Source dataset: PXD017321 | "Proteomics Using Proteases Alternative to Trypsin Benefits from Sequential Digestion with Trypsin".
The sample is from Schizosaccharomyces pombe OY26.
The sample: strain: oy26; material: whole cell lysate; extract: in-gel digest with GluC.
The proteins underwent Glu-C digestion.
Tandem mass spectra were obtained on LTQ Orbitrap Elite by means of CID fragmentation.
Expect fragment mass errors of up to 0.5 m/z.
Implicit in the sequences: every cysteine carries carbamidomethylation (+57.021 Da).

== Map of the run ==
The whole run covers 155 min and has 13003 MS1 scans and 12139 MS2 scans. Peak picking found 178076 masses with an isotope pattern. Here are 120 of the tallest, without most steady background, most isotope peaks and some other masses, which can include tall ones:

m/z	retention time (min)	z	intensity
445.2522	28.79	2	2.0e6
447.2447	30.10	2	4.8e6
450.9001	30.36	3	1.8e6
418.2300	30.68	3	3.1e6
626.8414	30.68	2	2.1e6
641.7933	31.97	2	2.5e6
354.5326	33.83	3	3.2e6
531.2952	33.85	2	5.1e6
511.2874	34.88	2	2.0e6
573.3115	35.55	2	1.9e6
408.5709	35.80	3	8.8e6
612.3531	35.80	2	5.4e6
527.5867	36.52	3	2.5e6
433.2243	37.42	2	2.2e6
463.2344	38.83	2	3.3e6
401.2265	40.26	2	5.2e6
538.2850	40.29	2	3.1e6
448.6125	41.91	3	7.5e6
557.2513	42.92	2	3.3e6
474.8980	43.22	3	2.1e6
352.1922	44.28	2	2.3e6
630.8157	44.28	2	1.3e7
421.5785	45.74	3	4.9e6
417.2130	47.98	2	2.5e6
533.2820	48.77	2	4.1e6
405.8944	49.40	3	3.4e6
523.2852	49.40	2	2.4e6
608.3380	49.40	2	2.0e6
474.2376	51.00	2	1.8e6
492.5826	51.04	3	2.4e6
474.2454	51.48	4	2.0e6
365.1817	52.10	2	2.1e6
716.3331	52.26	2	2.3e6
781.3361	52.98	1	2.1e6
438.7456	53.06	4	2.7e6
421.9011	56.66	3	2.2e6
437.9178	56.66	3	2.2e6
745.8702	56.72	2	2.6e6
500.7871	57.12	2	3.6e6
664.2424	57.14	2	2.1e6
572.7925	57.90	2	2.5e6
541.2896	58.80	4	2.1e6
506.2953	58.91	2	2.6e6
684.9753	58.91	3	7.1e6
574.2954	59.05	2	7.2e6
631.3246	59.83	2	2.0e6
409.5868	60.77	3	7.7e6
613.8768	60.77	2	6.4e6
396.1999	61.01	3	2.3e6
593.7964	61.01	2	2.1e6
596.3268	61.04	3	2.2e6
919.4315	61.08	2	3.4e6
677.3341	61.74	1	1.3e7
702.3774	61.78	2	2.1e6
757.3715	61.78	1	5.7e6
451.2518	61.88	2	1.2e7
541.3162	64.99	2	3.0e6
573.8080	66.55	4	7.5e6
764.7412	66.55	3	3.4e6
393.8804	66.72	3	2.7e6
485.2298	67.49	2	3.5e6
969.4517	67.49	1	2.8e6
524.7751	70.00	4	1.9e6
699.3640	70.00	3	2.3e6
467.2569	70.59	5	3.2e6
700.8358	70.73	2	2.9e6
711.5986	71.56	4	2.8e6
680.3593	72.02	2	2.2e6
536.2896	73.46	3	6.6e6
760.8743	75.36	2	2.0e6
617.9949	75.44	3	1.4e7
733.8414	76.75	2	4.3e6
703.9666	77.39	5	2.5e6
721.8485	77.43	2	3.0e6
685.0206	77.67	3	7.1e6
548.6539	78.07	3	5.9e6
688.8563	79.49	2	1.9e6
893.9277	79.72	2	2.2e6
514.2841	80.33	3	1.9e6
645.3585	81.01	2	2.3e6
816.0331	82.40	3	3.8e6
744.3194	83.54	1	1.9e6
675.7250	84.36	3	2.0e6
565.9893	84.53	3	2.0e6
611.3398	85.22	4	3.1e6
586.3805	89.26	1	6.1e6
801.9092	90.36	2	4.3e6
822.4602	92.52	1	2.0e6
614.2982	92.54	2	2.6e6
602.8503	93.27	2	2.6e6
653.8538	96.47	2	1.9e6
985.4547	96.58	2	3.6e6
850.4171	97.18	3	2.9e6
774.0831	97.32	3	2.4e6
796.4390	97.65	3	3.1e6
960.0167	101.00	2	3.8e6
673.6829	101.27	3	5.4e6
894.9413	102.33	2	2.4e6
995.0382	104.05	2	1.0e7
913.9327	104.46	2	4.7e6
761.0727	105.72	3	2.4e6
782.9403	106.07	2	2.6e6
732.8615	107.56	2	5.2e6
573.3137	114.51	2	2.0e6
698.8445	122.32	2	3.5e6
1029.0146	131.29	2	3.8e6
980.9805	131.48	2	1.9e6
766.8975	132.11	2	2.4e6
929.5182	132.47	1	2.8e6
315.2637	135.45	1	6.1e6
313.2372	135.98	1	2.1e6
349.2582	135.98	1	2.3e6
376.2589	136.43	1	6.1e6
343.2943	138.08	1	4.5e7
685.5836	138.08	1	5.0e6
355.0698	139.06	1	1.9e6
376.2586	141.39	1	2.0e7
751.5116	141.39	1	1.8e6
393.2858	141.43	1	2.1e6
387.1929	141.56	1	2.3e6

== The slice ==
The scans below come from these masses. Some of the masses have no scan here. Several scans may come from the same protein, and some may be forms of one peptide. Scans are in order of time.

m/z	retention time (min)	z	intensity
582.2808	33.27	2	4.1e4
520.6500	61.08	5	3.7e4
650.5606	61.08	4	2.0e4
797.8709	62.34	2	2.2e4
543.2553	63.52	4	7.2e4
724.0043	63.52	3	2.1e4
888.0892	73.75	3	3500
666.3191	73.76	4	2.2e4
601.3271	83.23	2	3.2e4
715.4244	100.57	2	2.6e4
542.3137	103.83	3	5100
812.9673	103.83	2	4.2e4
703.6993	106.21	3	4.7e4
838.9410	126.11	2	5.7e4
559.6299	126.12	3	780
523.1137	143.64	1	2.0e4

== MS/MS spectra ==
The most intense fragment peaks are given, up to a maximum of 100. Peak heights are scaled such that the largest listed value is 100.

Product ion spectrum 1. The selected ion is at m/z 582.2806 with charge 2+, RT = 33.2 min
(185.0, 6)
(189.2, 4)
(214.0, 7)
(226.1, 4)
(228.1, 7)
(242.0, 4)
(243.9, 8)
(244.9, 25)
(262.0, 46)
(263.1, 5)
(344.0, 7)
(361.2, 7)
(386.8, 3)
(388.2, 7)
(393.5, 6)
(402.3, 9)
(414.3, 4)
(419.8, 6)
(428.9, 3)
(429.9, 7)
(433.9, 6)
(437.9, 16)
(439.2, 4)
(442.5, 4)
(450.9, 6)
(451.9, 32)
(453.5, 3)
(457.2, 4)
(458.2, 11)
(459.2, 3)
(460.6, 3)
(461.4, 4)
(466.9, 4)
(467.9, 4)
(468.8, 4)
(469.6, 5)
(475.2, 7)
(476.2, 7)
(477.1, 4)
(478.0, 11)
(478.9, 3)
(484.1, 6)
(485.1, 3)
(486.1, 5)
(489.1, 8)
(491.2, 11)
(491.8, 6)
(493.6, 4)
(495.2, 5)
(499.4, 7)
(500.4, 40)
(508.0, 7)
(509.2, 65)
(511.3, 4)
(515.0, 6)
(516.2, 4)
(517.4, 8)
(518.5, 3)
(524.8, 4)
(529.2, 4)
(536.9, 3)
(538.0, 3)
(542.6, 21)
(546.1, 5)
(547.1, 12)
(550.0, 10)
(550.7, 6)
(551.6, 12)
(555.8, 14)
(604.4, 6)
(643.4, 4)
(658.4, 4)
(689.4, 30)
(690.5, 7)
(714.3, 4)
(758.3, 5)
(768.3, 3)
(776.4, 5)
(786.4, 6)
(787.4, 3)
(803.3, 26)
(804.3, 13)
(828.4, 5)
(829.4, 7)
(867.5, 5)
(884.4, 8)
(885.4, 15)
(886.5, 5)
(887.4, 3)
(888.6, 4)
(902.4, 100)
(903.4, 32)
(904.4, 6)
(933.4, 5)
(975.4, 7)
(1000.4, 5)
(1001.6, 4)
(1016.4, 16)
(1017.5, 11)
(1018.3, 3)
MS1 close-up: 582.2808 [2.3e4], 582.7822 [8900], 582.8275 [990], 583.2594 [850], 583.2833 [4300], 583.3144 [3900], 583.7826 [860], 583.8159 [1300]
Ranking:
#1 TSAKTAENVNE: 99%
Fragment assignments:
262.0  y2
361.2  y3
475.2  y4
776.4  y7
975.4  y9
388.2  b4
489.1  b5
689.4  b7
803.3  b8
402.3  b8^2+
902.4  b9
451.9  b9^2+
1016.4  b10
457.2  y4-H2O
458.2  y4-NH3
758.3  y7-H2O
242.0  b3-H2O
786.4  b8-NH3
884.4  b9-H2O
885.4  b9-NH3
459.2  y4-NH3 13C
690.5  b7 13C
787.4  b8-NH3 13C
804.3  b8 13C
886.5  b9-NH3 13C
903.4  b9 13C
1017.5  b10 13C

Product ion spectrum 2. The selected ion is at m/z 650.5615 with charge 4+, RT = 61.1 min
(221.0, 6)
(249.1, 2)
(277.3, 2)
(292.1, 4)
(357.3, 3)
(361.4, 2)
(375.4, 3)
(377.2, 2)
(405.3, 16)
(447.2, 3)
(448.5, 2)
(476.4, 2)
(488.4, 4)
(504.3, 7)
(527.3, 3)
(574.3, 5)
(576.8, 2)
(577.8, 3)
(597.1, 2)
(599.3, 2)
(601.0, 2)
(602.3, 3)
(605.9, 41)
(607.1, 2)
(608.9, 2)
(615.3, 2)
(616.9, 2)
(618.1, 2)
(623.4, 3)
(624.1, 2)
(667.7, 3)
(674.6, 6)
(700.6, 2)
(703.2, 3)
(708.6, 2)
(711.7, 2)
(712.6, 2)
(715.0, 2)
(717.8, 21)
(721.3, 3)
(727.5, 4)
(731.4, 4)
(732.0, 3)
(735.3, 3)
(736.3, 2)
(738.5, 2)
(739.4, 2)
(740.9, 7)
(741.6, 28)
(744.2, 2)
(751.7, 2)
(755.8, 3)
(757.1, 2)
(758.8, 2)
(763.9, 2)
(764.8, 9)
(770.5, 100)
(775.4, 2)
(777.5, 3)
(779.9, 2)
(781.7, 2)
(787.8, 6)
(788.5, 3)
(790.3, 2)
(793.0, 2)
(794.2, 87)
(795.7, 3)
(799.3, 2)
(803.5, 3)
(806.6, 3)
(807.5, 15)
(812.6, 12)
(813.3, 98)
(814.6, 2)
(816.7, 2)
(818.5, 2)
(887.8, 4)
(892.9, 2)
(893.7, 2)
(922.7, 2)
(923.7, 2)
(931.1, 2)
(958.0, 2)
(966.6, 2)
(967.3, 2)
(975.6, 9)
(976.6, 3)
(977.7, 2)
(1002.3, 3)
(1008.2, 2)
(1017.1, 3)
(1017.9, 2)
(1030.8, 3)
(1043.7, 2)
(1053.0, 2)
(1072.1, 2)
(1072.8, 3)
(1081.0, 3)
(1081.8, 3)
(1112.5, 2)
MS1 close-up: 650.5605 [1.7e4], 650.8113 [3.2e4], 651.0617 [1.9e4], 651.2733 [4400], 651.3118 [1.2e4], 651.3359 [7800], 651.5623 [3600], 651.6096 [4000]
Ranking:
#1 YGASAEDVARVCHAHPTLSEATKE: 99%
Fragment assignments:
377.2  y3
777.5  y7
975.6  y9
1112.5  y10
790.3  y14^2+
770.5  y21^3+
794.2  y22^3+
221.0  b2
292.1  b3
813.3  b15^2+
976.6  y9 13C

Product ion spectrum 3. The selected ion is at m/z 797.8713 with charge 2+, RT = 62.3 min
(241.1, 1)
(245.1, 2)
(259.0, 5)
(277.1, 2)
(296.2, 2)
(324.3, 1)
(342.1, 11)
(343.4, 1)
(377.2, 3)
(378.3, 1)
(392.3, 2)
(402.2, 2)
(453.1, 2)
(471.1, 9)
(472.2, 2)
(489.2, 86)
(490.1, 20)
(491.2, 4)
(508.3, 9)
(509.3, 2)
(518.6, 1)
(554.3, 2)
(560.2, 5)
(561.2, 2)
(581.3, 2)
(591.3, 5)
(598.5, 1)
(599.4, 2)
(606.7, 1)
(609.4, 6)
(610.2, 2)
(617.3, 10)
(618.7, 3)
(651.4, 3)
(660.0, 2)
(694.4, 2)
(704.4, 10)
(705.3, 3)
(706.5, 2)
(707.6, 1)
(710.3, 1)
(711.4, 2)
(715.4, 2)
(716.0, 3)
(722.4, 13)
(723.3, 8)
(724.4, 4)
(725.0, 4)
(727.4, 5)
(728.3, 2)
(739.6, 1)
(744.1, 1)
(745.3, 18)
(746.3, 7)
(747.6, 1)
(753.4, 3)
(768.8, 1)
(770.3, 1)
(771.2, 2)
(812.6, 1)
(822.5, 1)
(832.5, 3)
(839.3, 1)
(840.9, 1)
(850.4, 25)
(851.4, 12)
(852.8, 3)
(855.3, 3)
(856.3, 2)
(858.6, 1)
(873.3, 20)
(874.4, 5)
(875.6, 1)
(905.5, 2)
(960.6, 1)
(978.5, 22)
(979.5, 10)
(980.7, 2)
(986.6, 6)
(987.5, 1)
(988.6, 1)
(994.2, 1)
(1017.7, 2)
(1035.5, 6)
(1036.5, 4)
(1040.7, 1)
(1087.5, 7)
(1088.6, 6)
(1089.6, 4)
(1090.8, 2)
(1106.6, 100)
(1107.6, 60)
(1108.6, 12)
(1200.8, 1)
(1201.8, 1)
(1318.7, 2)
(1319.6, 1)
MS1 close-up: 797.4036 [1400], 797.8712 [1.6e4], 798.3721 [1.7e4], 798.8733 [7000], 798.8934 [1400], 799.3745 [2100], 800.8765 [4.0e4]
Ranking:
#1 HEQITLQQGAPDEE: 99%
Fragment assignments:
489.2  y4
560.2  y5
617.3  y6
745.3  y7
873.3  y8
986.6  y9
1087.5  y10
508.3  b4
609.4  b5
722.4  b6
850.4  b7
978.5  b8
1035.5  b9
1106.6  b10
1318.7  b12
259.0  y2-H2O
471.1  y4-H2O
727.4  y7-H2O
855.3  y8-H2O
377.2  b3-H2O
591.3  b5-H2O
704.4  b6-H2O
832.5  b7-H2O
378.3  b3-H2O 13C
490.1  y4 13C
509.3  b4 13C
561.2  y5 13C
610.2  b5 13C
746.3  y7 13C
851.4  b7 13C
874.4  y8 13C
979.5  b8 13C
987.5  y9 13C
1036.5  b9 13C
1107.6  b10 13C
1319.6  b12 13C

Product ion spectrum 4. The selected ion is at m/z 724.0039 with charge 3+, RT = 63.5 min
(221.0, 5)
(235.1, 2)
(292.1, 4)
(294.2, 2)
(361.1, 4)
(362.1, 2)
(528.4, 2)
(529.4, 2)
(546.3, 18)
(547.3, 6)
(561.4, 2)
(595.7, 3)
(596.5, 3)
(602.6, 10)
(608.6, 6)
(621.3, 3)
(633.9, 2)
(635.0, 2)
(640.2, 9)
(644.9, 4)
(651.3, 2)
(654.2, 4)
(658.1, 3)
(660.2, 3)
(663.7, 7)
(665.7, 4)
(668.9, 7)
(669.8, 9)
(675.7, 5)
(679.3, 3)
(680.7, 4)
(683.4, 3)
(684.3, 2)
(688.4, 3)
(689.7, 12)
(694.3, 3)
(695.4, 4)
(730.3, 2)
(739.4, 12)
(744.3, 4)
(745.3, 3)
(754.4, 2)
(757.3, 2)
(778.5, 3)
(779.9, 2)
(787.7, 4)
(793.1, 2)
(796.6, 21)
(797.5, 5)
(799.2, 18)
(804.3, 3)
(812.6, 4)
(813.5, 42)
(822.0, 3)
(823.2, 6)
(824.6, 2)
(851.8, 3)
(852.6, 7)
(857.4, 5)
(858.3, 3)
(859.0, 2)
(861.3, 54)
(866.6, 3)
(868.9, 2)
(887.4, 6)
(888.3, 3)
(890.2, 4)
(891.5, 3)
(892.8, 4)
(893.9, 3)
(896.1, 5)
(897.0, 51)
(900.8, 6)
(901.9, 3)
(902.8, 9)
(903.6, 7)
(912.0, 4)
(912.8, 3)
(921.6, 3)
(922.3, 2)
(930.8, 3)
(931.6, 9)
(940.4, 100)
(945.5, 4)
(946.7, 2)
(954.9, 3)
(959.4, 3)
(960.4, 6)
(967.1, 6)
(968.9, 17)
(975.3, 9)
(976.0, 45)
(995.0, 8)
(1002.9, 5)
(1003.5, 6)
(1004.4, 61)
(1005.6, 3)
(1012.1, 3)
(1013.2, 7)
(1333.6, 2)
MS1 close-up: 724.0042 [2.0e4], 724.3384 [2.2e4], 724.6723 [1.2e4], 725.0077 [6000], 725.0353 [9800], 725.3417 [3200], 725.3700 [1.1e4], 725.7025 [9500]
Compared with scan 2, this peptide measures about 429.23 Da lighter. The peaks in common include that scan's b2 and b3. Moved by the same mass: scan 2's y9 to 546.3 (y5 here), y10 to 683.4 (y6 here).
Ranking:
#1 YGASAEDVARVCHAHPTLSE: 99%
Fragment assignments:
235.1  y2
546.3  y5
683.4  y6
754.4  y7
891.5  y8
689.7  y12^2+
796.6  y14^2+
940.4  y17^2+
975.3  y18^2+
1004.4  y19^2+
669.8  y19^3+
221.0  b2
292.1  b3
694.3  b7
640.2  b12^2+
968.9  b18^2+
995.0  y19-H2O^2+
902.8  b17-H2O^2+
861.3  y15^2+ or b16^2+
547.3  y5 13C

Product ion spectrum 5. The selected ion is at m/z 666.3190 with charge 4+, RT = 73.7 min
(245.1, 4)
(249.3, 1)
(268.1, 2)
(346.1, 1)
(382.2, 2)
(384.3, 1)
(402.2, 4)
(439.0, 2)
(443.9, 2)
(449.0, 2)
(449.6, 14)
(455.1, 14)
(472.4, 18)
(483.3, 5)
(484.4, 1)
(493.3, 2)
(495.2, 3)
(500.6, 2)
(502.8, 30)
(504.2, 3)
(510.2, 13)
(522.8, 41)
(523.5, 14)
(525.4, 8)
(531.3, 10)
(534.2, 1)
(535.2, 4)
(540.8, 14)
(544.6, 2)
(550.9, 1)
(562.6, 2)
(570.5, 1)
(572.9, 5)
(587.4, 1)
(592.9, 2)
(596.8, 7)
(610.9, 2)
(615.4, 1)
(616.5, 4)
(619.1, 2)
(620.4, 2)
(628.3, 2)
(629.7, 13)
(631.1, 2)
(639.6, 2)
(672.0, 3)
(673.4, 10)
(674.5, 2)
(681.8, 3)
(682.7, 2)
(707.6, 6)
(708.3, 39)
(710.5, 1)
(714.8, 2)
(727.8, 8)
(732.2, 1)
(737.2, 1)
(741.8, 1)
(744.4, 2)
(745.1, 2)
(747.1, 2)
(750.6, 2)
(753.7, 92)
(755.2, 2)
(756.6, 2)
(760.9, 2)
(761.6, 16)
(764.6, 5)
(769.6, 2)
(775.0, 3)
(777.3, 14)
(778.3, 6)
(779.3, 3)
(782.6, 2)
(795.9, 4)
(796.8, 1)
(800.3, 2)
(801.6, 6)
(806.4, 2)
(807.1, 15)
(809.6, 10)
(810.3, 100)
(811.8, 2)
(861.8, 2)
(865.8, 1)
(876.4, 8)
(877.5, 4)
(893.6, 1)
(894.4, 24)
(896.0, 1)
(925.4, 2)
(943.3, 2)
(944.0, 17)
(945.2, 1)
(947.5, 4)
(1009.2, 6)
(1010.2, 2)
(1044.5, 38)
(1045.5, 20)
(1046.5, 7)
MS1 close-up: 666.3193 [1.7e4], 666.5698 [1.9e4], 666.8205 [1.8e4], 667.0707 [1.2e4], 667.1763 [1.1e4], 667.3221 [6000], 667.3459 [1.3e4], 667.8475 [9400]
Ranking:
#1 YIAKGQGHVNYNCIPAVMYTHPE: 99%
Fragment assignments:
245.1  y2
382.2  y3
483.3  y4
777.3  y6
876.4  y7
947.5  y8
1044.5  y9
522.8  y9^2+
616.5  b11^2+
449.6  b12^3+
753.7  b13^2+
502.8  b13^3+
810.3  b14^2+
894.4  b16^2+
629.7  b17^3+
1009.2  b18^2+
727.8  b19^3+
807.1  b21^3+
673.4  b12^2+ or b18^3+
484.4  y4 13C
778.3  y6 13C
877.5  y7 13C
1045.5  y9 13C

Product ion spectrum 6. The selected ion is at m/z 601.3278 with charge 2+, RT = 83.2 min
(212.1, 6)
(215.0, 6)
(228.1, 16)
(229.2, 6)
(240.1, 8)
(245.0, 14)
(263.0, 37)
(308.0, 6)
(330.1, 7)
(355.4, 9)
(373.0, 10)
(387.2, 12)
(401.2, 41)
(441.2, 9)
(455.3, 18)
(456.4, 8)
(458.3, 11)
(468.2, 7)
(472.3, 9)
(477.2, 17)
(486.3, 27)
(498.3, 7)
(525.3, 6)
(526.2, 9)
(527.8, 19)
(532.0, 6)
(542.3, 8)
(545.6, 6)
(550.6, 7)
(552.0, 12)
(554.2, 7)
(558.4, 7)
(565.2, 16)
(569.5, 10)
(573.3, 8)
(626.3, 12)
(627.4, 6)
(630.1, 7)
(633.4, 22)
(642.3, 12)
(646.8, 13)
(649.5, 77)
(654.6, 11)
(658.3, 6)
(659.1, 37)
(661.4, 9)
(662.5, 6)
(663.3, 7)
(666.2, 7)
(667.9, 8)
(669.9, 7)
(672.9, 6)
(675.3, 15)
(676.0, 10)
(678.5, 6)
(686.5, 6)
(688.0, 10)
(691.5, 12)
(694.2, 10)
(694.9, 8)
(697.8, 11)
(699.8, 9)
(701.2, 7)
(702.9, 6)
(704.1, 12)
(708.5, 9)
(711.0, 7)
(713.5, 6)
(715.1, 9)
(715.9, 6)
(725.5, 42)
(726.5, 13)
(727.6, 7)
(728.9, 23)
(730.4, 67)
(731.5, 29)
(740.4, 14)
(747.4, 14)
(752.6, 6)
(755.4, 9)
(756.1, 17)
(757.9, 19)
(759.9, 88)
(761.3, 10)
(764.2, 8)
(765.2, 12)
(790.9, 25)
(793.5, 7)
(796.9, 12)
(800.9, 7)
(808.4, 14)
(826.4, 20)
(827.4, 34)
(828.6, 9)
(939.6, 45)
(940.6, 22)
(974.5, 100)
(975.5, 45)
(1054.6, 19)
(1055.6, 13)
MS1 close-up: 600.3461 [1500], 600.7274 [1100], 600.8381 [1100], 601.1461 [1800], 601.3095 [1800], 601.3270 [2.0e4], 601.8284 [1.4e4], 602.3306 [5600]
Ranking:
#1 VKPFPGVTIDE: 99%
Fragment assignments:
263.0  y2
477.2  y4
633.4  y6
730.4  y7
974.5  y9
552.0  y10^2+
228.1  b2
472.3  b4
569.5  b5
626.3  b6
725.5  b7
826.4  b8
939.6  b9
1054.6  b10
558.4  y5-H2O
455.3  b4-NH3
808.4  b8-H2O
627.4  b6 13C
726.5  b7 13C
731.5  y7 13C
940.6  b9 13C
975.5  y9 13C
1055.6  b10 13C

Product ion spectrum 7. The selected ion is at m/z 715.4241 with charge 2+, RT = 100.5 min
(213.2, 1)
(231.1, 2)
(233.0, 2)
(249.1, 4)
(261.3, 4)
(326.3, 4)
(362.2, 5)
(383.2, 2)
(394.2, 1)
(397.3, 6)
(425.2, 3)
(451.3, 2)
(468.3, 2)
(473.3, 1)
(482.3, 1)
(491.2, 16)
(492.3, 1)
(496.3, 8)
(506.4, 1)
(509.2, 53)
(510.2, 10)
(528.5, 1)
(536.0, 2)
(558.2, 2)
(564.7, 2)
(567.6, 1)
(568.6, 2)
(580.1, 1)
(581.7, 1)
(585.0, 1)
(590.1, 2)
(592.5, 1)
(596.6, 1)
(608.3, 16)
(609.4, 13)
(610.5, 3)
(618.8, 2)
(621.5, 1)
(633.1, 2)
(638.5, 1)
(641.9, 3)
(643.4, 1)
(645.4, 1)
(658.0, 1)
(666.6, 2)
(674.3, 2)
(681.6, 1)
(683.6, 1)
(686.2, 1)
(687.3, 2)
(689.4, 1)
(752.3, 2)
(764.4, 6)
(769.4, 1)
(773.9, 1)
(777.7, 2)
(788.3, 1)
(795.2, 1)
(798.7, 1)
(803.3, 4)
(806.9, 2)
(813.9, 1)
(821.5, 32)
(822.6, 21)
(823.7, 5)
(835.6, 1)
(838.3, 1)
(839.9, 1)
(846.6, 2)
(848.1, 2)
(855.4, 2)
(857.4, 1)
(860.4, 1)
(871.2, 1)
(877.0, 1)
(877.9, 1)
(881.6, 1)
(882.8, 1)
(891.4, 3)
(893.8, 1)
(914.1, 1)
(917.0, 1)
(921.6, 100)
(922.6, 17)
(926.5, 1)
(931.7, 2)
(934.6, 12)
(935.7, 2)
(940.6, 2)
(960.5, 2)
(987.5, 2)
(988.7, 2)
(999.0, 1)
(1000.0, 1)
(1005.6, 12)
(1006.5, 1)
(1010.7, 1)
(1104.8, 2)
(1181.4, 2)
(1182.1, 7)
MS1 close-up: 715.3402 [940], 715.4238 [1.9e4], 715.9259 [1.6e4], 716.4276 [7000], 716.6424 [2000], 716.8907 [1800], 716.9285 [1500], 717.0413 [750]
Ranking:
#1 VLLVAIGRVPYTE: 99%
Fragment assignments:
249.1  y2
509.2  y4
608.3  y5
764.4  y6
383.2  y6^2+
821.5  y7
934.6  y8
1005.6  y9
1104.8  y10
326.3  b3
425.2  b4
496.3  b5
666.6  b7
822.6  b8
921.6  b9
641.9  b12^2+
491.2  y4-H2O
803.3  y7-H2O
987.5  y9-H2O
397.3  a4
492.3  y4-H2O 13C
510.2  y4 13C
823.7  b8 13C
922.6  b9 13C
935.7  y8 13C
1006.5  y9 13C

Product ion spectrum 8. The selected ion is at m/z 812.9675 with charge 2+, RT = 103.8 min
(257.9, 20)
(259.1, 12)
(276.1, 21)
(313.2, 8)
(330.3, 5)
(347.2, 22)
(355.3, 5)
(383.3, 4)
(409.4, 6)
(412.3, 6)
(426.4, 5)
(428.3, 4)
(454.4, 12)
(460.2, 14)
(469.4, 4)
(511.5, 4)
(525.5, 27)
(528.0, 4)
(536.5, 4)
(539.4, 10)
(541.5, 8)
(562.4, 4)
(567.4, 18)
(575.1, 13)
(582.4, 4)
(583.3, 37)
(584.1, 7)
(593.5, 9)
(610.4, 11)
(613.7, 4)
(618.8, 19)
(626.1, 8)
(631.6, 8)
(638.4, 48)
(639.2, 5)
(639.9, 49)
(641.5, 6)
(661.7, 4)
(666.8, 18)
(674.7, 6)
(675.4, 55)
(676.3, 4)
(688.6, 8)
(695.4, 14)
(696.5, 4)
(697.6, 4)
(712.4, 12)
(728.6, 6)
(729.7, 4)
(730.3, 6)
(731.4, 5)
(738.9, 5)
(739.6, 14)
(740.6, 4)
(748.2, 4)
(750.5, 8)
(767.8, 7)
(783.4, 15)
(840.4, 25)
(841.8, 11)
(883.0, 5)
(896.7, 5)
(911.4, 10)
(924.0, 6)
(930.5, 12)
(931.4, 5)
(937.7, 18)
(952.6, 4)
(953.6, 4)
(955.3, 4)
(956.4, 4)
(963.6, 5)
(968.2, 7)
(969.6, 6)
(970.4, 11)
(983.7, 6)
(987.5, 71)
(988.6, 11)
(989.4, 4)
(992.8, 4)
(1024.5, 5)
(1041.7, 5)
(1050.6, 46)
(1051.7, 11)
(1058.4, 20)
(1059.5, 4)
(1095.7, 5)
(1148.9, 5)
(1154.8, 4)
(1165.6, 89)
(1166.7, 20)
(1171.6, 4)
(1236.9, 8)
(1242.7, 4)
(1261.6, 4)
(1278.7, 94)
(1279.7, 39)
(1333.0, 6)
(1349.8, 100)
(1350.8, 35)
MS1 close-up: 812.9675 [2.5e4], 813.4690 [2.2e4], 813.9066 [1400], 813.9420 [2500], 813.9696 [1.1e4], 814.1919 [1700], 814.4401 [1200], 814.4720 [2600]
Ranking:
#1 GIVIALAGNKLDLAQE: 99%
Fragment assignments:
276.1  y2
347.2  y3
460.2  y4
930.5  y8
987.5  y9
1058.4  y10
1171.6  y11
1242.7  y12
383.3  b4
454.4  b5
567.4  b6
638.4  b7
695.4  b8
1050.6  b11
1165.6  b12
583.3  b12^2+
1278.7  b13
639.9  b13^2+
1349.8  b14
675.4  b14^2+
739.6  b15^2+
970.4  y9-NH3
355.3  a4
426.4  a5
539.4  a6
610.4  a7
639.2  b7 13C
696.5  b8 13C
931.4  y8 13C
988.6  y9 13C
1051.7  b11 13C
1059.5  y10 13C
1166.7  b12 13C
1279.7  b13 13C
1350.8  b14 13C

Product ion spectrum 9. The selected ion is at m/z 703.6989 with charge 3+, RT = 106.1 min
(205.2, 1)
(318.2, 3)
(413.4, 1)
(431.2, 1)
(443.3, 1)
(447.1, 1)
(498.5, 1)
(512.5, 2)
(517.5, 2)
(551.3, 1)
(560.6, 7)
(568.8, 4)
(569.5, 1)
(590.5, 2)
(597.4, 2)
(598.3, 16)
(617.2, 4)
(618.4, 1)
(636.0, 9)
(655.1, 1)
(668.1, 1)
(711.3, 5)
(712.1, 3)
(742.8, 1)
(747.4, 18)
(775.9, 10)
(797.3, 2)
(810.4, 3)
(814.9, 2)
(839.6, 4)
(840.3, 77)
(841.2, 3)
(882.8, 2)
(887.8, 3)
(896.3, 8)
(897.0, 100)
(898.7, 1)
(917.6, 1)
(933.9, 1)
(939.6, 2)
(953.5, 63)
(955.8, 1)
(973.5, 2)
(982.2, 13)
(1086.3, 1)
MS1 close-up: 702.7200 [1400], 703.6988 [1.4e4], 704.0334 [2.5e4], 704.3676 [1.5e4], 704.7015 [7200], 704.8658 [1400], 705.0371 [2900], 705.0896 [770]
Ranking:
#1 TDRLLGVHMIGPMAGELIGE: 99%
Fragment assignments:
318.2  y3
617.2  y6
973.5  y10
568.8  b10^2+
597.4  b11^2+
711.3  b13^2+
775.9  b15^2+
517.5  b15^3+
840.3  b16^2+
896.3  b17^2+
598.3  b17^3+
636.0  b18^3+

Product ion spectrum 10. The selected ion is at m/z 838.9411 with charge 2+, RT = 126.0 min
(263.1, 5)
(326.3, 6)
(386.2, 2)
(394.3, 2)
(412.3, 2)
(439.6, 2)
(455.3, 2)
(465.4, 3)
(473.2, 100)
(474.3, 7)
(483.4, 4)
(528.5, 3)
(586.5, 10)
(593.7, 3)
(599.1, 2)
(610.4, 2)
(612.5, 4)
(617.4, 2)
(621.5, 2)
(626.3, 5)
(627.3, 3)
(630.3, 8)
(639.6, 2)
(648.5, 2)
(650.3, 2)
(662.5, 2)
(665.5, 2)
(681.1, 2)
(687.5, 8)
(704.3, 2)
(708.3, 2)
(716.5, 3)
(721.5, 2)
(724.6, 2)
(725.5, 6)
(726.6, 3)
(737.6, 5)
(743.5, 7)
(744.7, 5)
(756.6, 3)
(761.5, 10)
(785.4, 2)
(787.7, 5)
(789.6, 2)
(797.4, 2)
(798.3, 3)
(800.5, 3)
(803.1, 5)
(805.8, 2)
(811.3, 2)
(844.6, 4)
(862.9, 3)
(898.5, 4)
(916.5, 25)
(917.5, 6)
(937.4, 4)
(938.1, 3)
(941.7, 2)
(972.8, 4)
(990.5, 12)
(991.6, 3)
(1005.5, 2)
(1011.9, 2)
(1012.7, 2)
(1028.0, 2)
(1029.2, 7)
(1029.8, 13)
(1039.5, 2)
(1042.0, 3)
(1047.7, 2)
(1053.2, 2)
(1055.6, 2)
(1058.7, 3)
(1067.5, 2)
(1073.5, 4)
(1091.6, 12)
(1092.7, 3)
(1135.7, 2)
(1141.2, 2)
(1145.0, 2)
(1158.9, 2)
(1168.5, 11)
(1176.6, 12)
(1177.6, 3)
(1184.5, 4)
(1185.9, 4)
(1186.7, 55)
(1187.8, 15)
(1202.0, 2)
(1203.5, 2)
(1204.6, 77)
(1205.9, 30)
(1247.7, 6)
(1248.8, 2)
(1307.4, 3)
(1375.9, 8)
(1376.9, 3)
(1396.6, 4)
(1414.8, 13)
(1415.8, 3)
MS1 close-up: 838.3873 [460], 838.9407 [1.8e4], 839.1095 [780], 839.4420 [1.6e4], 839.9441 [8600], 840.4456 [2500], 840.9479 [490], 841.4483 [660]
Ranking:
#1 STIGAAFLTQTLPIDE: 99%
Fragment assignments:
263.1  y2
473.2  y4
586.5  y5
687.5  y6
916.5  y8
1029.8  y9
1176.6  y10
1247.7  y11
1375.9  y13
648.5  b7
761.5  b8
990.5  b10
1091.6  b11
1204.6  b12
1414.8  b14
797.4  y7-H2O
798.3  y7-NH3
898.5  y8-H2O
483.4  b6-H2O
630.3  b7-H2O
743.5  b8-H2O
844.6  b9-H2O
1186.7  b12-H2O
474.3  y4 13C
917.5  y8 13C
991.6  b10 13C
1092.7  b11 13C
1177.6  y10 13C
1187.8  b12-H2O 13C
1248.8  y11 13C
1376.9  y13 13C
1415.8  b14 13C

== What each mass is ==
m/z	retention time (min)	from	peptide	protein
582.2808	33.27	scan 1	TSAKTAENVNE	ypt5
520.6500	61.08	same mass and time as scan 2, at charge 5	YGASAEDVARVCHAHPTLSEATKE	dld1
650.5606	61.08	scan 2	YGASAEDVARVCHAHPTLSEATKE	dld1
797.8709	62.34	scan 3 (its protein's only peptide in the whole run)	HEQITLQQGAPDEE	SPBC3B8.04c (rests on one peptide)
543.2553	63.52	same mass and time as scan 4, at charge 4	YGASAEDVARVCHAHPTLSE	dld1
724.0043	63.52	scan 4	YGASAEDVARVCHAHPTLSE	dld1
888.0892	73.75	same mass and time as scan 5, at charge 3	YIAKGQGHVNYNCIPAVMYTHPE	dld1
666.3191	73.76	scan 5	YIAKGQGHVNYNCIPAVMYTHPE	dld1
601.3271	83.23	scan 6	VKPFPGVTIDE	dld1
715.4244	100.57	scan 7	VLLVAIGRVPYTE	dld1
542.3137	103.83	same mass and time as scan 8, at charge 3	GIVIALAGNKLDLAQE	ypt5
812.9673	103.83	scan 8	GIVIALAGNKLDLAQE	ypt5
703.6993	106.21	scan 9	TDRLLGVHMIGPMAGELIGE	dld1
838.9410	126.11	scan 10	STIGAAFLTQTLPIDE	ypt5
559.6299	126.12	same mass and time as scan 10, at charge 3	STIGAAFLTQTLPIDE	ypt5
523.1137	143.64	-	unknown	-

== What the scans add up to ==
- Scans 1, 8 and 10: 3 peptides of GTP-binding protein ypt5 (ypt5, P36586). These scans cover residues 45-60, 120-135 and 158-168 of its 211 residues.
- Scans 2, 4, 5, 6, 7 and 9: 6 peptides of Dihydrolipoyl dehydrogenase, mitochondrial (dld1, O00087). These scans cover residues 191-201, 310-322, 378-400, 449-468 and 475-498 of its 511 residues.